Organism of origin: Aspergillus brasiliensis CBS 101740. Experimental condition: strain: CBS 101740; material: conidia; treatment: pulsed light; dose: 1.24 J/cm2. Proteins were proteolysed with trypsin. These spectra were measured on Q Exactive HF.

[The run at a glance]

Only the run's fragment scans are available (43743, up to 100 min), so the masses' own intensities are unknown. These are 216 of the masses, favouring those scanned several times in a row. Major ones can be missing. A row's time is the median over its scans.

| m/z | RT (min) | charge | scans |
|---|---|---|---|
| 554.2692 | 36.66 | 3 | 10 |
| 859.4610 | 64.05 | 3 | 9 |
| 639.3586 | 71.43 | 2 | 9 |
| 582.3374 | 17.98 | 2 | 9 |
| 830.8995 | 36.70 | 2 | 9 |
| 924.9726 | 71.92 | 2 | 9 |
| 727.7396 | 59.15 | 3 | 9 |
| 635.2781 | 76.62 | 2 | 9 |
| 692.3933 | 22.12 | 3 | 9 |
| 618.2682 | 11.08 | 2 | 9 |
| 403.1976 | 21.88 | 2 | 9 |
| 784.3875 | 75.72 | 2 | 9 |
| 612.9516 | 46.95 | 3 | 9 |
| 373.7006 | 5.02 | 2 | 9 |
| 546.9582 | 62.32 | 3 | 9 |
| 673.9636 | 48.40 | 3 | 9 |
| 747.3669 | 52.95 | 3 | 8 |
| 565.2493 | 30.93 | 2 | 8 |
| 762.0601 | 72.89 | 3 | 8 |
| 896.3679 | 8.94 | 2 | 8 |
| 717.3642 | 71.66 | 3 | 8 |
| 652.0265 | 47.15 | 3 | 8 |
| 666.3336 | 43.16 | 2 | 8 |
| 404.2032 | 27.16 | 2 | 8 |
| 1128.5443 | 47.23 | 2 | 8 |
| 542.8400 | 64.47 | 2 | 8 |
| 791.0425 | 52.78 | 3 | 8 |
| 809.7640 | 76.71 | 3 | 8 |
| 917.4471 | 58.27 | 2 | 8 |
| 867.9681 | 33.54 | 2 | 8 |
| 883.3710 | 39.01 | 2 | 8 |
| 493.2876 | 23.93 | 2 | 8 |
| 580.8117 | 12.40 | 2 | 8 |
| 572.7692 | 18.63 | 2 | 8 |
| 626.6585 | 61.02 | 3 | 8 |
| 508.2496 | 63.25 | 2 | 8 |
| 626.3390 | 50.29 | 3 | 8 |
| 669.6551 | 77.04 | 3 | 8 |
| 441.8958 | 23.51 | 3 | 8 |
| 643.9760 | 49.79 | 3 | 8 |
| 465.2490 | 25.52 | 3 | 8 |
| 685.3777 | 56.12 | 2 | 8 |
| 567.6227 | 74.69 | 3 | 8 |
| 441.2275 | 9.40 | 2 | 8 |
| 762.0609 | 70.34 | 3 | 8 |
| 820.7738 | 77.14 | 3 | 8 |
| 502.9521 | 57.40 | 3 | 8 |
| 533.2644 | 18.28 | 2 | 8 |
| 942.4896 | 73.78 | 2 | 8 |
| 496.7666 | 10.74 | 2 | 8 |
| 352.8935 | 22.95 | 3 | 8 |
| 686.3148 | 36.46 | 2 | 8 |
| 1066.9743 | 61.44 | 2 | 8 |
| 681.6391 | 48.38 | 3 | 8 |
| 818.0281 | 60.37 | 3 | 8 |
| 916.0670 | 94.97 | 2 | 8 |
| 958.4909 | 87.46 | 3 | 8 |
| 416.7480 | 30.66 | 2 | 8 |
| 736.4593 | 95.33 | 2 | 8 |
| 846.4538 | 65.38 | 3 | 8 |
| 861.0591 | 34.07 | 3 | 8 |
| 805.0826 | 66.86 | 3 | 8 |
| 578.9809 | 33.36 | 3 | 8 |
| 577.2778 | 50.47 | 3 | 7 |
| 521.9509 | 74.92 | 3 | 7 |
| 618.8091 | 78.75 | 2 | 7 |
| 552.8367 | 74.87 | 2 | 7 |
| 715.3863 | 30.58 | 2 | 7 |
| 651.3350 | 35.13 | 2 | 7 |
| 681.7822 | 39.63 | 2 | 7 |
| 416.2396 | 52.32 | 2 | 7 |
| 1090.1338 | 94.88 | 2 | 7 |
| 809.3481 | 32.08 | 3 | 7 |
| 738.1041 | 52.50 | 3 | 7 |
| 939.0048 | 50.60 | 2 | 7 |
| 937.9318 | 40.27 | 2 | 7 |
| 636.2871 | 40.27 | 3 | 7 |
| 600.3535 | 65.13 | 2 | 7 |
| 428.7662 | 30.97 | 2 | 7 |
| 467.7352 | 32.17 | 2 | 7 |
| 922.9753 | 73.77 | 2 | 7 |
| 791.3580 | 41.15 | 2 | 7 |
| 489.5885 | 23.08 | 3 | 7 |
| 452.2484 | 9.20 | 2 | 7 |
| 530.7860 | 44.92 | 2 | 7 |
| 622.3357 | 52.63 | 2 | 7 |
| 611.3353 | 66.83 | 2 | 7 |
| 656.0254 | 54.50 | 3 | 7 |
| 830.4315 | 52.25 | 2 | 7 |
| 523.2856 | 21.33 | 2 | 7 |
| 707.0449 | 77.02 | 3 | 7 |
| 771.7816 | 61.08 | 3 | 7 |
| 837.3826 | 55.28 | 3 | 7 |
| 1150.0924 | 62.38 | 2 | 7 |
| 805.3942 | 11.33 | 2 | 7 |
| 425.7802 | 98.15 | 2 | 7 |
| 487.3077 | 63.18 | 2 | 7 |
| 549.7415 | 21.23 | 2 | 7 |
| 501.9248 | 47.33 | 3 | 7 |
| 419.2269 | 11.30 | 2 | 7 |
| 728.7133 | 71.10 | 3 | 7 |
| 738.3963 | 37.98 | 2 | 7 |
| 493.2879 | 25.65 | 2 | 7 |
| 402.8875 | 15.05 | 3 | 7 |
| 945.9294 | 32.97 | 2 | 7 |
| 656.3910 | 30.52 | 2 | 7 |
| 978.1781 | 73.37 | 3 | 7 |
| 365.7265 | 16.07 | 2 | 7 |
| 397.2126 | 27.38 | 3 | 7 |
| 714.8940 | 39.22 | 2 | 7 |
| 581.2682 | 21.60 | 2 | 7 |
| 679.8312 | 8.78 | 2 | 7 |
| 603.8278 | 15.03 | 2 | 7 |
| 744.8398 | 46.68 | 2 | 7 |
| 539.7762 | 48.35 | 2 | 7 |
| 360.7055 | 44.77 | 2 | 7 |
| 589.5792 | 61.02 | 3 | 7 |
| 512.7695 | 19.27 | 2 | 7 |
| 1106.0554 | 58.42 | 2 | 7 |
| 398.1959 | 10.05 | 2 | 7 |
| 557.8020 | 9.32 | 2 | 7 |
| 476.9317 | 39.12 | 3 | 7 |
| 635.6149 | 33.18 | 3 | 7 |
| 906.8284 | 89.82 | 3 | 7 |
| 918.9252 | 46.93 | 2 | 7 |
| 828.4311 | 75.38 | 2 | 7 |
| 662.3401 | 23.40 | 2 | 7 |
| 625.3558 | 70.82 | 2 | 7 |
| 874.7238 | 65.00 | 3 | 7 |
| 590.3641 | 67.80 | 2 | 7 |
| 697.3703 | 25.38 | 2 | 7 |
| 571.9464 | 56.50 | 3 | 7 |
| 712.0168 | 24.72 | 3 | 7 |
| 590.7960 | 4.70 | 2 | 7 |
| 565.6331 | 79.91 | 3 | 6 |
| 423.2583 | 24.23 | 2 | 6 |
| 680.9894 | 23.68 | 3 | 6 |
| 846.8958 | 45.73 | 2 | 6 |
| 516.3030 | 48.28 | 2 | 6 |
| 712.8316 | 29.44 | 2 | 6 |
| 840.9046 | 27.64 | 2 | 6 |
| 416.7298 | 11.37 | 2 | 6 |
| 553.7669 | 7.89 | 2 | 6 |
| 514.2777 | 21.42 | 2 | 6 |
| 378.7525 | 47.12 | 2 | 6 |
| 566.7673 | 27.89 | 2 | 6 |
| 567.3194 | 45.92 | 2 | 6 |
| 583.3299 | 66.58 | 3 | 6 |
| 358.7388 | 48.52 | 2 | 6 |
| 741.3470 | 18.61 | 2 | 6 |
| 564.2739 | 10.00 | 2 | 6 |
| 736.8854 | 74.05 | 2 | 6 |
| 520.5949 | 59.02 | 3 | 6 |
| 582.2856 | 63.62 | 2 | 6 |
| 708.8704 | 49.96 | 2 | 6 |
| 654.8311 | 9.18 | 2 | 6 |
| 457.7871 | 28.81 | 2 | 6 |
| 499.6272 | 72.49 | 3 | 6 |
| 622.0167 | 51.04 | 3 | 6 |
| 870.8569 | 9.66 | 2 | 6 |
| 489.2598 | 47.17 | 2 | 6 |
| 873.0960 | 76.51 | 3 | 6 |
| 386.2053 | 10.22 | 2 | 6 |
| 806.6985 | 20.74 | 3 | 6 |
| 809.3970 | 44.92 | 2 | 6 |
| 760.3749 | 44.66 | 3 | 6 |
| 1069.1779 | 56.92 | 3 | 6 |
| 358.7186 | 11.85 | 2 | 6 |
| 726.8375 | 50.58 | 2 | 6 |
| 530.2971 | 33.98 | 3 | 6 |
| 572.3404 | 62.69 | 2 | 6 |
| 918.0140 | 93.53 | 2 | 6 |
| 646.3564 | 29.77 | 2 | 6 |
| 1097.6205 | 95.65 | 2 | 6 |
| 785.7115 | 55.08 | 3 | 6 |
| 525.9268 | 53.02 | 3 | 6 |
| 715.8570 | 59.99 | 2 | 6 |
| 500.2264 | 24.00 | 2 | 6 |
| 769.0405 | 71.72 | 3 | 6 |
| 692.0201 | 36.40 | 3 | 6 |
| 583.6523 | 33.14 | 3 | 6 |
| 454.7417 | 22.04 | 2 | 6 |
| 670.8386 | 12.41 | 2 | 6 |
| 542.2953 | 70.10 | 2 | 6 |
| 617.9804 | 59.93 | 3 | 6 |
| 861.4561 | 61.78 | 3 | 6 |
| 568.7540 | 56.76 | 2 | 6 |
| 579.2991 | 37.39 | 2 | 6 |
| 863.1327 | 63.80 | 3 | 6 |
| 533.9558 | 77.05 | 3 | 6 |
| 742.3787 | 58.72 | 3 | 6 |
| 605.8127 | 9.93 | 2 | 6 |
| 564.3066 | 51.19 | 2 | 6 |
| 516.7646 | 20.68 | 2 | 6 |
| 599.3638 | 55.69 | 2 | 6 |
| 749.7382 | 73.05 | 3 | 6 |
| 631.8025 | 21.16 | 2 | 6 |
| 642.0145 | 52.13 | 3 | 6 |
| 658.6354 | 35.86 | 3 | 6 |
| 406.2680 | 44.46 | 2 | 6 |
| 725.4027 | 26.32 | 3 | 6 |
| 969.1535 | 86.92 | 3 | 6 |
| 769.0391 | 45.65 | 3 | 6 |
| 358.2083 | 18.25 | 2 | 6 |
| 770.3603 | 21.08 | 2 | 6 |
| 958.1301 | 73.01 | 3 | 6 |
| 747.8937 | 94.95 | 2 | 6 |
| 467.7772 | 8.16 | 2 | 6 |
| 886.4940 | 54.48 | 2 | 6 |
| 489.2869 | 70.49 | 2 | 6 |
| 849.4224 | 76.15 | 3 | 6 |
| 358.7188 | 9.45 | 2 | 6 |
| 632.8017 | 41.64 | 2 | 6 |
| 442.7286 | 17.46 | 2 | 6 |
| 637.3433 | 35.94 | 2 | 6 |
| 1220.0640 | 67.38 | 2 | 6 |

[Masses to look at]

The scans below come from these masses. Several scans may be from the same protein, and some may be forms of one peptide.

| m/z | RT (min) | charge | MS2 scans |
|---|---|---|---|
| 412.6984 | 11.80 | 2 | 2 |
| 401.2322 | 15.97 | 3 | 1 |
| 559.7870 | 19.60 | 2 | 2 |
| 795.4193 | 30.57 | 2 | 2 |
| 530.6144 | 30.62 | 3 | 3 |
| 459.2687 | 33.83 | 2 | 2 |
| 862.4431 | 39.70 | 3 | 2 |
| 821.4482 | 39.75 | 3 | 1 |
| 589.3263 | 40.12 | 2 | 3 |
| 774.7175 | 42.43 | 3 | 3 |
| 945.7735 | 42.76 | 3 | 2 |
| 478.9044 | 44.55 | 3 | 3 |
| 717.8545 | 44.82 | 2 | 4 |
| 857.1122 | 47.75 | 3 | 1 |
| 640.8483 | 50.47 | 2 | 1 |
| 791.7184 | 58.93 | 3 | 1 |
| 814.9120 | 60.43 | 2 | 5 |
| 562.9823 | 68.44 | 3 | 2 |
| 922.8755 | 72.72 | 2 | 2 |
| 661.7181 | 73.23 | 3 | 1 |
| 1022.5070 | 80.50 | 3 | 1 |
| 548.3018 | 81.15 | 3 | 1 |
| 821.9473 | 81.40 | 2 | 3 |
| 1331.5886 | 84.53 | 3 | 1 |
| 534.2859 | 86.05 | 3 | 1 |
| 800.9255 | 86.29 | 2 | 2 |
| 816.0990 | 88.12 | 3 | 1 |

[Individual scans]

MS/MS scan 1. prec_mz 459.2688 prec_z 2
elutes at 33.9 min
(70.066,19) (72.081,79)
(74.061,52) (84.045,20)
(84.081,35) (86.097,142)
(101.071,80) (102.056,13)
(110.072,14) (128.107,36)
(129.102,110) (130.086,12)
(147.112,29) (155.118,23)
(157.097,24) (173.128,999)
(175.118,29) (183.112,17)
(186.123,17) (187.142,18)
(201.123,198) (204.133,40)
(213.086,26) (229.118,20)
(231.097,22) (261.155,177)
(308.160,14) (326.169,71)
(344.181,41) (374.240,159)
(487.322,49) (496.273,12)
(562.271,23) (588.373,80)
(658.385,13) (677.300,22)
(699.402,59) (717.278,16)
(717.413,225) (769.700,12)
Shortlist:
1) TVETILGGK (prob. 0.99)
Protein: T6SS Phospholipase effector Tle1-like catalytic domain-containing protein (ASPBRDRAFT_167625, A0A1L9V2E8)
Assigned peaks:
immonium V: 72.08
a_1: 74.06
immonium E-H2O: 84.05
immonium K-NH3: 84.08
immonium L/I: 86.10
immonium E: 102.06
y_1-H2O: 129.10
y_1-NH3: 130.09
y_1: 147.11
a_2: 173.13
b_2-H2O: 183.11
y_2-H2O: 186.12
b_2: 201.12
y_2: 204.13
int. ET-H2O: 213.09
int. VE: 229.12
int. ET: 231.10
y_3: 261.16
int. ETI-H2O: 326.17
int. ETI: 344.18
y_4: 374.24
y_5: 487.32
y_6: 588.37
y_7-H2O: 699.40
y_7: 717.41

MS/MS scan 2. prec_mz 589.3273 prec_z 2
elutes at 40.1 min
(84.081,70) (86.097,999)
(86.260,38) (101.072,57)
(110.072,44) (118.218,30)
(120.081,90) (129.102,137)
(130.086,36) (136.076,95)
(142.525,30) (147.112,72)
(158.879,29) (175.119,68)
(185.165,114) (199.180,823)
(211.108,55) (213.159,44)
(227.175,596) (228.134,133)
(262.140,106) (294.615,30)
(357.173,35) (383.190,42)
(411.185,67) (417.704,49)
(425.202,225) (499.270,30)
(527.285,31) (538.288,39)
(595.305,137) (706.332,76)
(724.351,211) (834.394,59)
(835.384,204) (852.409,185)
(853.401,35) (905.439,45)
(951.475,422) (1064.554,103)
Shortlist:
1) ILVQEGIYDK (prob. 0.99)
Protein: Aldehyde dehydrogenase (ASPBRDRAFT_194438, A0A1L9UPC5)
Assigned peaks:
immonium K-NH3: 84.08
immonium L/I: 86.10
immonium Q: 101.07
y_1-H2O: 129.10
y_1-NH3: 130.09
immonium Y: 136.08
y_1: 147.11
int. LV-CO: 185.17
a_2: 199.18
int. LV: 213.16
b_2: 227.18
int. VQ: 228.13
y_2: 262.14
int. VQE: 357.17
y_7-H2O 2+: 417.70
y_3: 425.20
y_4: 538.29
y_5: 595.31
y_6-H2O: 706.33
y_6: 724.35
y_7-H2O: 834.39
y_7-NH3: 835.38
y_7: 852.41
y_8: 951.48
y_9: 1064.55

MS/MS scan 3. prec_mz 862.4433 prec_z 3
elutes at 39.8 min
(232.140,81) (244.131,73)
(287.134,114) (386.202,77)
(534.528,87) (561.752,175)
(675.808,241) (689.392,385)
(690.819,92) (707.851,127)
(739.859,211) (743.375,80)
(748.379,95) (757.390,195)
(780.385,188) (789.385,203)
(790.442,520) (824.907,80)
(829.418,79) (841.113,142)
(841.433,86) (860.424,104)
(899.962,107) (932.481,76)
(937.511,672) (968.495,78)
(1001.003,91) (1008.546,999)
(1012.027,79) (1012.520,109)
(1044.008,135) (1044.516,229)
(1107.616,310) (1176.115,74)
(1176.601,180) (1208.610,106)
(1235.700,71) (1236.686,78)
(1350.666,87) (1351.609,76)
Shortlist:
1) VAGSAISHHM[Oxidation]DIDKVAFTGSTLVGR (prob. 0.90)
Protein: Aldehyde dehydrogenase (ASPBRDRAFT_194438, A0A1L9UPC5)
Assigned peaks:
y_2: 232.14
int. DK: 244.13
int. AGSA: 287.13
b_5: 386.20
b_11 2+: 561.75
b_13 2+: 675.81
y_7: 689.39
b_14 2+: 739.86
b_15-H2O 2+: 780.39
b_15 2+: 789.39
y_8: 790.44
b_16 2+: 824.91
y_24 3+: 829.42
parent-CH4SO 3+: 841.11
b_9: 860.42
y_9: 937.51
y_10: 1008.55
y_19 2+: 1044.01
y_19 2+ isotope: 1044.52
y_11: 1107.62
y_12: 1235.70

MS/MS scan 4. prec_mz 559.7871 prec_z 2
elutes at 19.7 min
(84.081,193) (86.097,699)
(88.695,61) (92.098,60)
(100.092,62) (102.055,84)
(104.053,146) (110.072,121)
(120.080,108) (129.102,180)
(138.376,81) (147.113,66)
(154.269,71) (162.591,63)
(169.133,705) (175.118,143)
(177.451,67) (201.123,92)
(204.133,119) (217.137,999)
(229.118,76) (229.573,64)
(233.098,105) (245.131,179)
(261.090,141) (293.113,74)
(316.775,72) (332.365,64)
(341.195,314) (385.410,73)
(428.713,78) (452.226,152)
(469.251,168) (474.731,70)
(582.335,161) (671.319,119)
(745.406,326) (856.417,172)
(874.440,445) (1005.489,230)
Shortlist:
1) IMEYIQHGK (prob. 0.99)
Protein: Aldehyde dehydrogenase (ASPBRDRAFT_194438, A0A1L9UPC5)
Assigned peaks:
immonium K-NH3: 84.08
immonium L/I: 86.10
immonium E: 102.06
immonium M: 104.05
immonium H: 110.07
y_1-H2O: 129.10
y_1: 147.11
y_2: 204.13
a_2: 217.14
b_2: 245.13
int. ME: 261.09
int. EY: 293.11
y_3: 341.20
y_4-NH3: 452.23
y_4: 469.25
y_5: 582.34
y_6: 745.41
y_7: 874.44
y_8: 1005.49

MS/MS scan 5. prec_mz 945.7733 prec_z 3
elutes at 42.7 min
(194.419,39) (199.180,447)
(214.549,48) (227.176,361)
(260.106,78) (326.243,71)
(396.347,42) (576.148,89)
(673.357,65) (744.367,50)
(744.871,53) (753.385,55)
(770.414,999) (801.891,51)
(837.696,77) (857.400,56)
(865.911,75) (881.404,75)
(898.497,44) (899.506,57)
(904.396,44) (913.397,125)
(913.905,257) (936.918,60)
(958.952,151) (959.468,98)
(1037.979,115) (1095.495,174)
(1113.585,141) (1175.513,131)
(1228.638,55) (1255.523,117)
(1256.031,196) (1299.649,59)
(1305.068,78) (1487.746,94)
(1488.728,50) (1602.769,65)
Shortlist:
1) LIVC[Carbamidomethyl]C[Carbamidomethyl]DGTWQDSTADSQKPPSNVTR (prob. 0.99)
Protein: T6SS Phospholipase effector Tle1-like catalytic domain-containing protein (ASPBRDRAFT_167625, A0A1L9V2E8)
Assigned peaks:
a_2: 199.18
b_2: 227.18
int. VC[Carbamidomethyl]: 260.11
b_3: 326.24
y_6: 673.36
y_14 2+: 744.37
y_14 2+ isotope: 744.87
y_7-NH3: 753.39
y_7: 770.41
y_15 2+: 801.89
y_16-NH3 2+: 857.40
y_16 2+: 865.91
y_8: 898.50
y_17 2+: 958.95
y_19 2+: 1037.98
y_20 2+: 1095.50
y_10: 1113.59
y_21 2+: 1175.51
y_11: 1228.64
y_22 2+: 1255.52
y_22 2+ isotope: 1256.03
y_12: 1299.65
y_23 2+: 1305.07
y_14: 1487.75
y_15: 1602.77

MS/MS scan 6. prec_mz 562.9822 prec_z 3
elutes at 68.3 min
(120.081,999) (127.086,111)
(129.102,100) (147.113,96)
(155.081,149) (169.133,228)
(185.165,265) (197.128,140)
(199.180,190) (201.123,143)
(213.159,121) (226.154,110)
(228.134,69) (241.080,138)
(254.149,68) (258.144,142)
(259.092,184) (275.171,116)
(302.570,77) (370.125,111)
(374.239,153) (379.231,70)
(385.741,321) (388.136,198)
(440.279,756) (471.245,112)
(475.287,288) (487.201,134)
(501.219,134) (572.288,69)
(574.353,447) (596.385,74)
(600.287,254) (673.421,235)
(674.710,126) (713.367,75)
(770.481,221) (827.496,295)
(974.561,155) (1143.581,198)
Shortlist:
1) IVEEEIFGPVVTVQK (prob. 0.99)
Protein: Aldehyde dehydrogenase (ASPBRDRAFT_194438, A0A1L9UPC5)
Assigned peaks:
immonium F: 120.08
int. GP-CO: 127.09
y_1-H2O: 129.10
y_1: 147.11
int. GP: 155.08
int. PV-CO: 169.13
a_2: 185.17
int. PV: 197.13
int. VT: 201.12
b_2: 213.16
int. VQ: 228.13
int. EE-H2O: 241.08
int. GPV: 254.15
y_2-NH3: 258.14
int. EE: 259.09
y_2: 275.17
int. EEE-H2O: 370.13
y_3: 374.24
y_7 2+: 385.74
int. EEE: 388.14
b_4: 471.25
y_4: 475.29
int. VEEE: 487.20
int. EEEI: 501.22
a_5: 572.29
y_5: 574.35
b_5: 600.29
y_6: 673.42
b_6: 713.37
y_7: 770.48
y_8: 827.50
y_9: 974.56

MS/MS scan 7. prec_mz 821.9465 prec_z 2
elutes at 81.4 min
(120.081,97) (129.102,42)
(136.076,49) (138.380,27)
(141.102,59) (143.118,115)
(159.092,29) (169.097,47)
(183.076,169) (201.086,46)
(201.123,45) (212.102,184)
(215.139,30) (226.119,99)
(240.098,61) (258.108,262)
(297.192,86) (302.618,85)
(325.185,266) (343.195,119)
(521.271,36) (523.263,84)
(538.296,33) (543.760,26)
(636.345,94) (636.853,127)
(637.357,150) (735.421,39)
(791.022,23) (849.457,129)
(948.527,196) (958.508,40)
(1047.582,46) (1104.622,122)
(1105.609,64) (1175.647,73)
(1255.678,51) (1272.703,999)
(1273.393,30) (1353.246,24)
Shortlist:
1) EAGIPAGVVNVISGFGR (prob. 0.99)
Protein: Aldehyde dehydrogenase (ASPBRDRAFT_194438, A0A1L9UPC5)
Assigned peaks:
immonium F: 120.08
int. PA-CO: 141.10
int. PA: 169.10
b_2-H2O: 183.08
b_2: 201.09
int. IS: 201.12
int. PAG: 226.12
b_3-H2O: 240.10
b_3: 258.11
int. PAGV: 325.19
b_6-H2O: 521.27
y_5: 523.26
int. PAGVVN: 538.30
y_6: 636.35
y_13 2+: 636.85
y_13 2+ isotope: 637.36
y_7: 735.42
y_8: 849.46
y_9: 948.53
y_10: 1047.58
y_11: 1104.62
y_12: 1175.65
y_13-NH3: 1255.68
y_13: 1272.70

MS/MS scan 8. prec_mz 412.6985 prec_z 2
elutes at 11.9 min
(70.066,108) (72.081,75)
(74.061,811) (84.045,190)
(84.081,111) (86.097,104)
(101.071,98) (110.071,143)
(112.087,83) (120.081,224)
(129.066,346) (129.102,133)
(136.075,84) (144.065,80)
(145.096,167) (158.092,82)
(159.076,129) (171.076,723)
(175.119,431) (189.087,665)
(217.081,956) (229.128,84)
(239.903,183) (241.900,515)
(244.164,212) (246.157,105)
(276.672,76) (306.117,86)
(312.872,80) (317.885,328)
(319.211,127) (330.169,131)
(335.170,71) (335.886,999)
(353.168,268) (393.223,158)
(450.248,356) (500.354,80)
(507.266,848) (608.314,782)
Shortlist:
1) TDTGGFAR (prob. 0.99)
Protein: T6SS Phospholipase effector Tle1-like catalytic domain-containing protein (ASPBRDRAFT_167625, A0A1L9V2E8)
Assigned peaks:
a_1: 74.06
immonium R-NH3: 112.09
immonium F: 120.08
y_1-NH3: 158.09
int. TG: 159.08
y_1: 175.12
a_2: 189.09
b_2: 217.08
y_2-NH3: 229.13
y_2: 246.16
y_7-H2O 2+: 353.17
y_3: 393.22
y_4: 450.25
y_5: 507.27
y_6: 608.31

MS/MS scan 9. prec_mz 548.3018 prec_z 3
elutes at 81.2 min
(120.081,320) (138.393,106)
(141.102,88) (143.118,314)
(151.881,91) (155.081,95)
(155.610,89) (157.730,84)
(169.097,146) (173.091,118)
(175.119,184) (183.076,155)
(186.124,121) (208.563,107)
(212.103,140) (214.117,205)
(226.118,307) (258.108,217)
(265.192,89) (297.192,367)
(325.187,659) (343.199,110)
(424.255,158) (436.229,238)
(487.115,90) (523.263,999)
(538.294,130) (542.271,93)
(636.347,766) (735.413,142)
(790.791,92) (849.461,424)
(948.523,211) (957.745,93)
The same neutral mass as scan 7, at another charge and at about the same time. Shared peaks include scan 7's b_3, y_5, y_6, y_7, y_8 and y_9.
Shortlist:
1) EAGIPAGVVNVISGFGR (prob. 0.99)
Protein: Aldehyde dehydrogenase (ASPBRDRAFT_194438, A0A1L9UPC5)
Assigned peaks:
immonium F: 120.08
int. PA-CO: 141.10
int. PA: 169.10
a_2: 173.09
y_1: 175.12
b_2-H2O: 183.08
int. VN-CO: 186.12
int. VN: 214.12
int. PAG: 226.12
b_3: 258.11
int. PAGV: 325.19
int. PAGVV: 424.26
y_4: 436.23
y_5: 523.26
int. PAGVVN: 538.29
y_6: 636.35
y_7: 735.41
y_8: 849.46
y_9: 948.52

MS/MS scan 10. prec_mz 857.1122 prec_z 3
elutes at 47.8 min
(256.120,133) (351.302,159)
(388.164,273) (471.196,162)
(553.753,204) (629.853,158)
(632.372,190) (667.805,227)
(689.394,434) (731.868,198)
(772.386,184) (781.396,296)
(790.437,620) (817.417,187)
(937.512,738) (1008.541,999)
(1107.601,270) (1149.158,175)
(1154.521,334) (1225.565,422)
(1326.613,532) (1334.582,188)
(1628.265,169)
Relative to scan 3, this peptide measures about 15.99 Da lighter. The peaks in common include that scan's y_7, y_8, y_9, y_10 and y_11. Shifted by that mass, divided by the ion's charge: scan 3's b_11 2+ to 553.75, b_13 2+ to 667.81, b_14 2+ to 731.87, b_15 2+ to 781.40.
Shortlist:
1) VAGSAISHHMDIDKVAFTGSTLVGR (prob. 0.90)
Protein: Aldehyde dehydrogenase (ASPBRDRAFT_194438, A0A1L9UPC5)
Assigned peaks:
b_11 2+: 553.75
y_6: 632.37
b_13 2+: 667.81
y_7: 689.39
b_14 2+: 731.87
b_15-H2O 2+: 772.39
b_15 2+: 781.40
y_8: 790.44
y_9: 937.51
y_10: 1008.54
y_11: 1107.60

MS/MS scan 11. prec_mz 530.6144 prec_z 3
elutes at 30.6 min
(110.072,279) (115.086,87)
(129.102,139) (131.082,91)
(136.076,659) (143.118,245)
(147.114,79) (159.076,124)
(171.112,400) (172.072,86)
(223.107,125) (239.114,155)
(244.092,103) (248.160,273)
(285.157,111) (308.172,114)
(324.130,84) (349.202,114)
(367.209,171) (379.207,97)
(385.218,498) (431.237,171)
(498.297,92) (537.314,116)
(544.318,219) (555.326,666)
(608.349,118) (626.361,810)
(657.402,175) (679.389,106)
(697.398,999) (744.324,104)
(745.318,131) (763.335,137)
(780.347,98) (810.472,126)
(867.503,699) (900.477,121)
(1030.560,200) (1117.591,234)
Shortlist:
1) IGNSTSYGLAAGIHTK (prob. 0.99)
Protein: Aldehyde dehydrogenase (ASPBRDRAFT_194438, A0A1L9UPC5)
Assigned peaks:
immonium H: 110.07
y_1-H2O: 129.10
immonium Y: 136.08
a_2: 143.12
y_1: 147.11
b_2: 171.11
int. GN: 172.07
int. HT: 239.11
y_2: 248.16
b_3: 285.16
int. GIH: 308.17
y_7 2+: 349.20
y_3-H2O: 367.21
int. AGIH: 379.21
y_3: 385.22
y_4: 498.30
y_5-H2O: 537.31
y_5: 555.33
y_6-H2O: 608.35
y_6: 626.36
y_7-H2O: 679.39
y_7: 697.40
b_8-NH3: 763.34
b_8: 780.35
y_8: 810.47
y_9: 867.50
y_10: 1030.56
y_11: 1117.59

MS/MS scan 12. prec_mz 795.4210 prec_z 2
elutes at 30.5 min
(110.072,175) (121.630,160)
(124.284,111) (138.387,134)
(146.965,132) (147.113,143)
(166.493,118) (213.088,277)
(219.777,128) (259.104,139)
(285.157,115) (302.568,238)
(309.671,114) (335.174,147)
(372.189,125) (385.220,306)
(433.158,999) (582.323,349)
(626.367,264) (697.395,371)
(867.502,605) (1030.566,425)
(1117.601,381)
The same neutral mass as scan 11, in a different charge state and at about the same time. Shared peaks include scan 11's b_3, y_1, y_3, y_6, y_7, y_9, y_10 and y_11.
Shortlist:
1) IGNSTSYGLAAGIHTK (prob. 0.99)
Protein: Aldehyde dehydrogenase (ASPBRDRAFT_194438, A0A1L9UPC5)
Assigned peaks:
immonium H: 110.07
y_1: 147.11
int. GNS: 259.10
b_3: 285.16
b_4: 372.19
y_3: 385.22
y_6: 626.37
y_7: 697.40
y_9: 867.50
y_10: 1030.57
y_11: 1117.60

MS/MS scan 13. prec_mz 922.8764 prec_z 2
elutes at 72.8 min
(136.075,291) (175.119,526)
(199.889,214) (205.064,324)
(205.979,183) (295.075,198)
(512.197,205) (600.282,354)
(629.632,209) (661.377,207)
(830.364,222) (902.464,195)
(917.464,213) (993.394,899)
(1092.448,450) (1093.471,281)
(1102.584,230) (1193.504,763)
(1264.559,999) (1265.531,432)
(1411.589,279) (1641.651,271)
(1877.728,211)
Shortlist:
1) GM[Oxidation]DNFATVYDDFYDR (prob. 0.99)
Protein: T6SS Phospholipase effector Tle1-like catalytic domain-containing protein (ASPBRDRAFT_167625, A0A1L9V2E8)
Assigned peaks:
immonium Y: 136.08
y_1: 175.12
b_2: 205.06
y_4: 600.28
y_7: 993.39
y_8: 1092.45
y_9: 1193.50
y_10: 1264.56
y_11: 1411.59

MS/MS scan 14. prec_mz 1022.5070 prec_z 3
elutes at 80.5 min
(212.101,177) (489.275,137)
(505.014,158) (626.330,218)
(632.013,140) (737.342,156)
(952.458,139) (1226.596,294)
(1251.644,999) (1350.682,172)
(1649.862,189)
Shortlist:
1) AGTVWVNSYNMLSYQVPFGGFKESGIGR isolated at M+1 (prob. 0.50)
Protein: Aldehyde dehydrogenase (ASPBRDRAFT_194438, A0A1L9UPC5), if the peptide is right
Assigned peaks:
b_3-H2O: 212.10
y_5: 489.28
y_12 2+: 626.33
y_12: 1251.64

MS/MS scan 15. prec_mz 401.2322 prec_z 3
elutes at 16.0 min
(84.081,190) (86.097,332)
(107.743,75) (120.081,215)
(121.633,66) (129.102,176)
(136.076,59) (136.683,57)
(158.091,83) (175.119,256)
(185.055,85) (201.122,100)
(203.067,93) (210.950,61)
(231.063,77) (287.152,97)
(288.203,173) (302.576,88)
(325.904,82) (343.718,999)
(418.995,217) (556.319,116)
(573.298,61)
Shortlist: no reliable match

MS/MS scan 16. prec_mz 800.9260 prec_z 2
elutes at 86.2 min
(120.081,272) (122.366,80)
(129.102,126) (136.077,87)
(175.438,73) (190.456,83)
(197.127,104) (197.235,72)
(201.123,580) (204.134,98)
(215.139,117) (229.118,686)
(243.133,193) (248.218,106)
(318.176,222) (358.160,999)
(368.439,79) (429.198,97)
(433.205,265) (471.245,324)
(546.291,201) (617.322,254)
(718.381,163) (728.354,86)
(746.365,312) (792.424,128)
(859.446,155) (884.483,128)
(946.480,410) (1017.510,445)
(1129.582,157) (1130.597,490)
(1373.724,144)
Shortlist:
1) DLEILASIEALDNGK (prob. 0.99)
Protein: Aldehyde dehydrogenase (ASPBRDRAFT_194438, A0A1L9UPC5)
Assigned peaks:
y_1-H2O: 129.10
a_2: 201.12
y_2: 204.13
int. LE-CO: 215.14
b_2: 229.12
int. LE: 243.13
y_3: 318.18
b_3: 358.16
int. EALD: 429.20
y_4: 433.21
b_4: 471.25
y_5: 546.29
y_6: 617.32
y_7-H2O: 728.35
y_7: 746.37
y_8: 859.45
y_9: 946.48
y_10: 1017.51
y_11: 1130.60

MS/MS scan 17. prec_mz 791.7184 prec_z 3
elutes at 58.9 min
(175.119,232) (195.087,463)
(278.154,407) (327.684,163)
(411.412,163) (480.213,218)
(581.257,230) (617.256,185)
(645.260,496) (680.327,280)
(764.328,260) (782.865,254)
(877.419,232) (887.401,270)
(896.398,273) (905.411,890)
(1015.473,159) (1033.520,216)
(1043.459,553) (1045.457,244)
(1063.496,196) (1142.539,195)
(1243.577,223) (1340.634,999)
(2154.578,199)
Shortlist:
1) HGTEGYFIKPTVFTDVTSDMK (prob. 0.99)
Protein: Aldehyde dehydrogenase (ASPBRDRAFT_194438, A0A1L9UPC5)
Assigned peaks:
b_2: 195.09
y_2: 278.15
y_4: 480.21
y_5: 581.26
b_6: 645.26
y_6: 680.33
a_8: 877.42
b_8-H2O: 887.40
y_8: 896.40
b_8: 905.41
b_9: 1033.52
y_9: 1043.46
y_10: 1142.54
y_11: 1243.58
y_12: 1340.63

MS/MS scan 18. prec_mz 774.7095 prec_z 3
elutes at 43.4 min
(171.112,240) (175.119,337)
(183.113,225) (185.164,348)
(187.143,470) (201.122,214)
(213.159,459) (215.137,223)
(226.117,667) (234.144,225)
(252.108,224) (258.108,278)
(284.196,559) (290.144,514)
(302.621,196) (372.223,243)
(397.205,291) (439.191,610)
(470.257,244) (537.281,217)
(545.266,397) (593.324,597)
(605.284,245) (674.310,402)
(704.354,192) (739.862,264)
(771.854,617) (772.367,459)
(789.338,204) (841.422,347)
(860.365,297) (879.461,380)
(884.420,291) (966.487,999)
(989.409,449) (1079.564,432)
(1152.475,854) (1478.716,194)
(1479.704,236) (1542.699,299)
Shortlist:
1) QVGNGVPQPTNEM[Oxidation]IHVSIDDR (prob. 0.90)
Protein: T6SS Phospholipase effector Tle1-like catalytic domain-containing protein (ASPBRDRAFT_167625, A0A1L9V2E8)
Assigned peaks:
y_1: 175.12
y_2: 290.14
b_5-NH3: 439.19
b_6-H2O: 537.28
y_5: 605.28
y_6: 704.35
y_13-CH4SO 2+: 739.86
y_13 2+: 771.85
y_7: 841.42
y_15 2+: 884.42
y_13-CH4SO: 1478.72
y_13: 1542.70
Likely also present: VAIIYEADEPSEGR, 2+, precursor 774.88. Ions: b_2 171.11, b_3 284.20, y_5 545.27, y_6 674.31, y_7 789.34, y_8 860.37, y_9 989.41, y_10 1152.48

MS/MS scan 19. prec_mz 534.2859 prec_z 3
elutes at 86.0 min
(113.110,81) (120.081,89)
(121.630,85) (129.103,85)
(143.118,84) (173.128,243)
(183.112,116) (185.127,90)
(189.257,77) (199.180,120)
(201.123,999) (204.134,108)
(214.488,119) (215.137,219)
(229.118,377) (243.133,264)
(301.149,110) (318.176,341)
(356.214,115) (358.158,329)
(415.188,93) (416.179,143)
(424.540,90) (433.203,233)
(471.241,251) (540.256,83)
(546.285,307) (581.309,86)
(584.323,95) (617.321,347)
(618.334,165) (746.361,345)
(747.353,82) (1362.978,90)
Same neutral mass as scan 16, at another charge and at about the same time. The peaks in common include that scan's b_3, b_4, y_2, y_3, y_4, y_5, y_6 and y_7.
Shortlist:
1) DLEILASIEALDNGK (prob. 0.99)
Protein: Aldehyde dehydrogenase (ASPBRDRAFT_194438, A0A1L9UPC5)
Assigned peaks:
y_1-H2O: 129.10
int. LA: 185.13
a_2: 201.12
y_2: 204.13
int. LE-CO: 215.14
b_2: 229.12
int. LE: 243.13
y_3-NH3: 301.15
y_3: 318.18
int. LEI: 356.21
b_3: 358.16
y_4-H2O: 415.19
y_4-NH3: 416.18
y_4: 433.20
b_4: 471.24
y_5: 546.29
b_5: 584.32
y_6: 617.32
y_7: 746.36

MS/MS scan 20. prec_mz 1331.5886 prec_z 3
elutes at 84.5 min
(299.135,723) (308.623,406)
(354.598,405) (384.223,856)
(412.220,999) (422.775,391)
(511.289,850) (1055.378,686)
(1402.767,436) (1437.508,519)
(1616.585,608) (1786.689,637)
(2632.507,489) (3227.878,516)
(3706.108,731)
Shortlist:
1) SPNIVFNDADIDNAISWANFGIFYNHGQC[Carbamidomethyl]C[Carbamidomethyl]C[Carbamidomethyl]AGSR isolated at M+2 (prob. 0.55)
Protein: Aldehyde dehydrogenase (ASPBRDRAFT_194438, A0A1L9UPC5), if the peptide is right
Assigned peaks:
b_3: 299.14
a_4: 384.22
b_4: 412.22
b_5: 511.29
y_9: 1055.38
y_13: 1616.59
y_15: 1786.69

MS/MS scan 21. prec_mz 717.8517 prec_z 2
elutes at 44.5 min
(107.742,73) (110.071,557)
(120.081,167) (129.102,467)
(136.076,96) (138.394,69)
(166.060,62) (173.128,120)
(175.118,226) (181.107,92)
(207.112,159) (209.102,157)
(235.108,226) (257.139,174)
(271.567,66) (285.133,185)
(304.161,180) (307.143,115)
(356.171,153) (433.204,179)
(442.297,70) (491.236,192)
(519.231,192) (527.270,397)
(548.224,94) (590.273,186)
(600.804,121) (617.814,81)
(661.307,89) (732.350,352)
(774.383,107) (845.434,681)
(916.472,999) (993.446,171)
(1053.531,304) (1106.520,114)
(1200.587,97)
Shortlist:
1) YAFHALALDEER (prob. 0.99)
Protein: T6SS Phospholipase effector Tle1-like catalytic domain-containing protein (ASPBRDRAFT_167625, A0A1L9V2E8)
Assigned peaks:
immonium H: 110.07
immonium F: 120.08
immonium Y: 136.08
y_1: 175.12
int. HA-CO: 181.11
a_2: 207.11
int. HA: 209.10
b_2: 235.11
int. FH-CO: 257.14
int. FH: 285.13
y_2: 304.16
int. AFH: 356.17
y_3: 433.20
a_4: 491.24
b_4: 519.23
y_9 2+: 527.27
y_4: 548.22
b_5: 590.27
y_10 2+: 600.80
y_5: 661.31
y_6: 732.35
b_7: 774.38
y_7: 845.43
y_8: 916.47
y_9: 1053.53
y_10: 1200.59

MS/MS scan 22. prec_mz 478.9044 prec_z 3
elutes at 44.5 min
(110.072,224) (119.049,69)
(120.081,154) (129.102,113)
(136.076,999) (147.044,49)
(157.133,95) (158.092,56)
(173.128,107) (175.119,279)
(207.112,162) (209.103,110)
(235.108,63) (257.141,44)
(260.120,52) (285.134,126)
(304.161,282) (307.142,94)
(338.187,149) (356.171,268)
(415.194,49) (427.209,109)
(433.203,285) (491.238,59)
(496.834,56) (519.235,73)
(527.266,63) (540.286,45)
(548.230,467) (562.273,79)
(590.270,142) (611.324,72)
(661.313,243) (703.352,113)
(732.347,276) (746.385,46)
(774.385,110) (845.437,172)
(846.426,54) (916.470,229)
The same neutral mass as scan 21, in a different charge state and at about the same time. Recurring here: scan 21's y_2, y_3, y_4, y_5, y_6, y_7, y_8 and y_9 2+.
Shortlist:
1) YAFHALALDEER (prob. 0.99)
Protein: T6SS Phospholipase effector Tle1-like catalytic domain-containing protein (ASPBRDRAFT_167625, A0A1L9V2E8)
Assigned peaks:
immonium H: 110.07
immonium F: 120.08
immonium Y: 136.08
y_1-NH3: 158.09
y_1: 175.12
a_2: 207.11
int. HA: 209.10
b_2: 235.11
int. FH-CO: 257.14
b_4 2+: 260.12
int. FH: 285.13
y_2: 304.16
int. AFH: 356.17
y_3-H2O: 415.19
int. AFHA: 427.21
y_3: 433.20
a_4: 491.24
b_4: 519.24
y_9 2+: 527.27
y_4: 548.23
a_5: 562.27
b_5: 590.27
y_5: 661.31
b_6: 703.35
y_6: 732.35
b_7: 774.39
y_7: 845.44
y_8: 916.47

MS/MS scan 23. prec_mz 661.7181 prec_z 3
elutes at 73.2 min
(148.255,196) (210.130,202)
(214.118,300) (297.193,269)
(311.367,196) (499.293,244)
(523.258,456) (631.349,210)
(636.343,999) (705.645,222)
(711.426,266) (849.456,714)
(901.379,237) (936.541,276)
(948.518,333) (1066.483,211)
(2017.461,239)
Compared with scan 9, the neutral mass is about 340.25 Da heavier. Recurring here: that scan's y_5, y_6, y_8 and y_9.
Shortlist:
1) LVKEAGIPAGVVNVISGFGR (prob. 0.90)
Protein: Aldehyde dehydrogenase (ASPBRDRAFT_194438, A0A1L9UPC5)
Assigned peaks:
int. VN: 214.12
y_5: 523.26
y_6: 636.34
b_7: 711.43
y_8: 849.46
b_10: 936.54
y_9: 948.52

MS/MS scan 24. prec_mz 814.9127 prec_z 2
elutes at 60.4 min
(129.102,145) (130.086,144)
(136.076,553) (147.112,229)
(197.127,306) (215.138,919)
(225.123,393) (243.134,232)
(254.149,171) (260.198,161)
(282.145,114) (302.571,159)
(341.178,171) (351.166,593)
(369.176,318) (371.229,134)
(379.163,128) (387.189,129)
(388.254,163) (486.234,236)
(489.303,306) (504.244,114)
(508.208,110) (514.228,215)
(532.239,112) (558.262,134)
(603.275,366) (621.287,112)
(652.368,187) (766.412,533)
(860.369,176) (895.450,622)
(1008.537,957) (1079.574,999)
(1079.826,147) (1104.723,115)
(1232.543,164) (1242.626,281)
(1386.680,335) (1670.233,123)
Shortlist:
1) ELGSYALENYTQIK (prob. 0.99)
Protein: Aldehyde dehydrogenase (ASPBRDRAFT_194438, A0A1L9UPC5)
Assigned peaks:
y_1-H2O: 129.10
y_1-NH3: 130.09
immonium Y: 136.08
y_1: 147.11
a_2: 215.14
b_2-H2O: 225.12
b_2: 243.13
y_2: 260.20
b_3-H2O: 282.15
b_4-H2O: 369.18
y_3-NH3: 371.23
int. NYT: 379.16
b_4: 387.19
y_3: 388.25
y_4: 489.30
b_5-H2O: 532.24
b_6-H2O: 603.28
b_6: 621.29
y_5: 652.37
y_6: 766.41
y_7: 895.45
y_8: 1008.54
y_9: 1079.57
y_10: 1242.63
y_12: 1386.68

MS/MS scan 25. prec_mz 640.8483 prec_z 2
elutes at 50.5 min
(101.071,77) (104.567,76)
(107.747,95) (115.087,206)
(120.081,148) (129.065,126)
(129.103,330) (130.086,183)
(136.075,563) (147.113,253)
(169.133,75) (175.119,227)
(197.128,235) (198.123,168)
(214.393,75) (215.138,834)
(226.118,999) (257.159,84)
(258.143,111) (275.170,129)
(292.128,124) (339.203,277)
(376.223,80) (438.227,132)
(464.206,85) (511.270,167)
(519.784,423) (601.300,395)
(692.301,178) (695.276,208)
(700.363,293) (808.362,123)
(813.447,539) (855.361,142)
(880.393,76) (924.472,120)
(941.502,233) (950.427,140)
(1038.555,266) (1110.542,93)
Shortlist:
1) EIPQIVYYQK (prob. 0.99)
Protein: T6SS Phospholipase effector Tle1-like catalytic domain-containing protein (ASPBRDRAFT_167625, A0A1L9V2E8)
Assigned peaks:
immonium Q: 101.07
y_1-H2O: 129.10
y_1-NH3: 130.09
immonium Y: 136.08
y_1: 147.11
int. PQ-CO: 198.12
a_2: 215.14
int. PQ: 226.12
y_2-H2O: 257.16
y_2-NH3: 258.14
y_2: 275.17
int. YQ: 292.13
int. IPQ: 339.20
int. IVY: 376.22
y_3: 438.23
y_8-NH3 2+: 511.27
y_8 2+: 519.78
y_4: 601.30
y_5: 700.36
y_6: 813.45
y_7-NH3: 924.47
y_7: 941.50
y_8: 1038.56
Likely also present: TRDATM[Oxidation]YLAALC[Carbamidomethyl]ASSDR, 3+, precursor 639.96. Ions: y_1 175.12, y_4 464.21, b_6 692.30, y_6 695.28, y_7 808.36, b_7 855.36, y_9 950.43

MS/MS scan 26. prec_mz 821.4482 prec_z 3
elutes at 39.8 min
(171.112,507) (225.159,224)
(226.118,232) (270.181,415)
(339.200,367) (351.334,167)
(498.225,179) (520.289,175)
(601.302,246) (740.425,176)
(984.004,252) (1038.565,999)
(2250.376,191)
Shortlist:
1) VAVVKENGQEKEIPQIVYYQK (prob. 0.90)
Protein: T6SS Phospholipase effector Tle1-like catalytic domain-containing protein (ASPBRDRAFT_167625, A0A1L9V2E8)
Assigned peaks:
b_2: 171.11
int. PQ: 226.12
b_3: 270.18
int. IPQ: 339.20
y_4: 601.30
b_7: 740.43
y_8: 1038.57

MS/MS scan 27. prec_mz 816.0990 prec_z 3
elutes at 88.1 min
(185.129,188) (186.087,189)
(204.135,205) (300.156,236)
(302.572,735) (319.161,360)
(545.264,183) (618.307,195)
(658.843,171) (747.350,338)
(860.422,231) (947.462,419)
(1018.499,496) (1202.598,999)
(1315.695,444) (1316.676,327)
Shortlist:
1) LADLFERDLEILASIEALDN[Deamidated]GK (prob. 0.98)
Protein: Aldehyde dehydrogenase (ASPBRDRAFT_194438, A0A1L9UPC5)
Assigned peaks:
b_2: 185.13
y_2: 204.14
b_3: 300.16
y_3: 319.16
y_6: 618.31
y_7: 747.35
y_8: 860.42
y_9: 947.46
y_10: 1018.50
b_10: 1202.60
b_11: 1315.70

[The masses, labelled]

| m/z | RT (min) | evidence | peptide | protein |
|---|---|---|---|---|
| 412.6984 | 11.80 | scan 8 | TDTGGFAR | T6SS Phospholipase effector Tle1-like catalytic domain-containing protein (A0A1L9V2E8) |
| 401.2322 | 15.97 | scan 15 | unassigned | - |
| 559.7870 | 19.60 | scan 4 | IMEYIQHGK | Aldehyde dehydrogenase (A0A1L9UPC5) |
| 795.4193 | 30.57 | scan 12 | IGNSTSYGLAAGIHTK | Aldehyde dehydrogenase (A0A1L9UPC5) |
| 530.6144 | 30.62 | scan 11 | IGNSTSYGLAAGIHTK | Aldehyde dehydrogenase (A0A1L9UPC5) |
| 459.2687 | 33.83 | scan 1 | TVETILGGK | T6SS Phospholipase effector Tle1-like catalytic domain-containing protein (A0A1L9V2E8) |
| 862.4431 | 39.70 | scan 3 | VAGSAISHHM[Oxidation]DIDKVAFTGSTLVGR | Aldehyde dehydrogenase (A0A1L9UPC5) |
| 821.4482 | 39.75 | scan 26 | VAVVKENGQEKEIPQIVYYQK | T6SS Phospholipase effector Tle1-like catalytic domain-containing protein (A0A1L9V2E8) |
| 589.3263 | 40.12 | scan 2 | ILVQEGIYDK | Aldehyde dehydrogenase (A0A1L9UPC5) |
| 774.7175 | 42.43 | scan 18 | QVGNGVPQPTNEM[Oxidation]IHVSIDDR | T6SS Phospholipase effector Tle1-like catalytic domain-containing protein (A0A1L9V2E8) |
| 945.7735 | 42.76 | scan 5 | LIVC[Carbamidomethyl]C[Carbamidomethyl]DGTWQDSTADSQKPPSNVTR | T6SS Phospholipase effector Tle1-like catalytic domain-containing protein (A0A1L9V2E8) |
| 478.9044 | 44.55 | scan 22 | YAFHALALDEER | T6SS Phospholipase effector Tle1-like catalytic domain-containing protein (A0A1L9V2E8) |
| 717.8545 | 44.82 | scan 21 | YAFHALALDEER | T6SS Phospholipase effector Tle1-like catalytic domain-containing protein (A0A1L9V2E8) |
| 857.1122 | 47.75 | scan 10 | VAGSAISHHMDIDKVAFTGSTLVGR | Aldehyde dehydrogenase (A0A1L9UPC5) |
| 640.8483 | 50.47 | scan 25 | EIPQIVYYQK | T6SS Phospholipase effector Tle1-like catalytic domain-containing protein (A0A1L9V2E8) |
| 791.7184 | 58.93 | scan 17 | HGTEGYFIKPTVFTDVTSDMK | Aldehyde dehydrogenase (A0A1L9UPC5) |
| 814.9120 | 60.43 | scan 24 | ELGSYALENYTQIK | Aldehyde dehydrogenase (A0A1L9UPC5) |
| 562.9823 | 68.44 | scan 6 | IVEEEIFGPVVTVQK | Aldehyde dehydrogenase (A0A1L9UPC5) |
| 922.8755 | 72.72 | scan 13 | GM[Oxidation]DNFATVYDDFYDR | T6SS Phospholipase effector Tle1-like catalytic domain-containing protein (A0A1L9V2E8) |
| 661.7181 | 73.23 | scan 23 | LVKEAGIPAGVVNVISGFGR | Aldehyde dehydrogenase (A0A1L9UPC5) |
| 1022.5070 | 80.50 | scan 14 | AGTVWVNSYNMLSYQVPFGGFKESGIGR isolated at M+1 (uncertain) | Aldehyde dehydrogenase (A0A1L9UPC5), if the peptide is right |
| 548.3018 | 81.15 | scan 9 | EAGIPAGVVNVISGFGR | Aldehyde dehydrogenase (A0A1L9UPC5) |
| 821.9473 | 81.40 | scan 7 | EAGIPAGVVNVISGFGR | Aldehyde dehydrogenase (A0A1L9UPC5) |
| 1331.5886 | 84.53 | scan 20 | SPNIVFNDADIDNAISWANFGIFYNHGQC[Carbamidomethyl]C[Carbamidomethyl]C[Carbamidomethyl]AGSR isolated at M+2 (uncertain) | Aldehyde dehydrogenase (A0A1L9UPC5), if the peptide is right |
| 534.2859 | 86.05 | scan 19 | DLEILASIEALDNGK | Aldehyde dehydrogenase (A0A1L9UPC5) |
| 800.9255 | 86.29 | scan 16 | DLEILASIEALDNGK | Aldehyde dehydrogenase (A0A1L9UPC5) |
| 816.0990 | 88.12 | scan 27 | LADLFERDLEILASIEALDN[Deamidated]GK | Aldehyde dehydrogenase (A0A1L9UPC5) |

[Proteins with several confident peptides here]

- Scans 1, 5, 8, 13, 18, 21, 22, 25 and 26: 8 peptides of T6SS Phospholipase effector Tle1-like catalytic domain-containing protein (ASPBRDRAFT_167625, A0A1L9V2E8). These scans cover residues 6-30, 38-58, 127-141, 206-217, 305-321 and 331-351 of its 412 residues.
- Scans 2, 3, 4, 6, 7, 9, 10, 11, 12, 16, 17, 19, 23, 24 and 27: 11 peptides of Aldehyde dehydrogenase (ASPBRDRAFT_194438, A0A1L9UPC5). These scans cover residues 89-110, 204-248, 305-314, 350-358, 371-406, 416-431 and 473-486 of its 497 residues. Scans 14 and 20 may belong here too.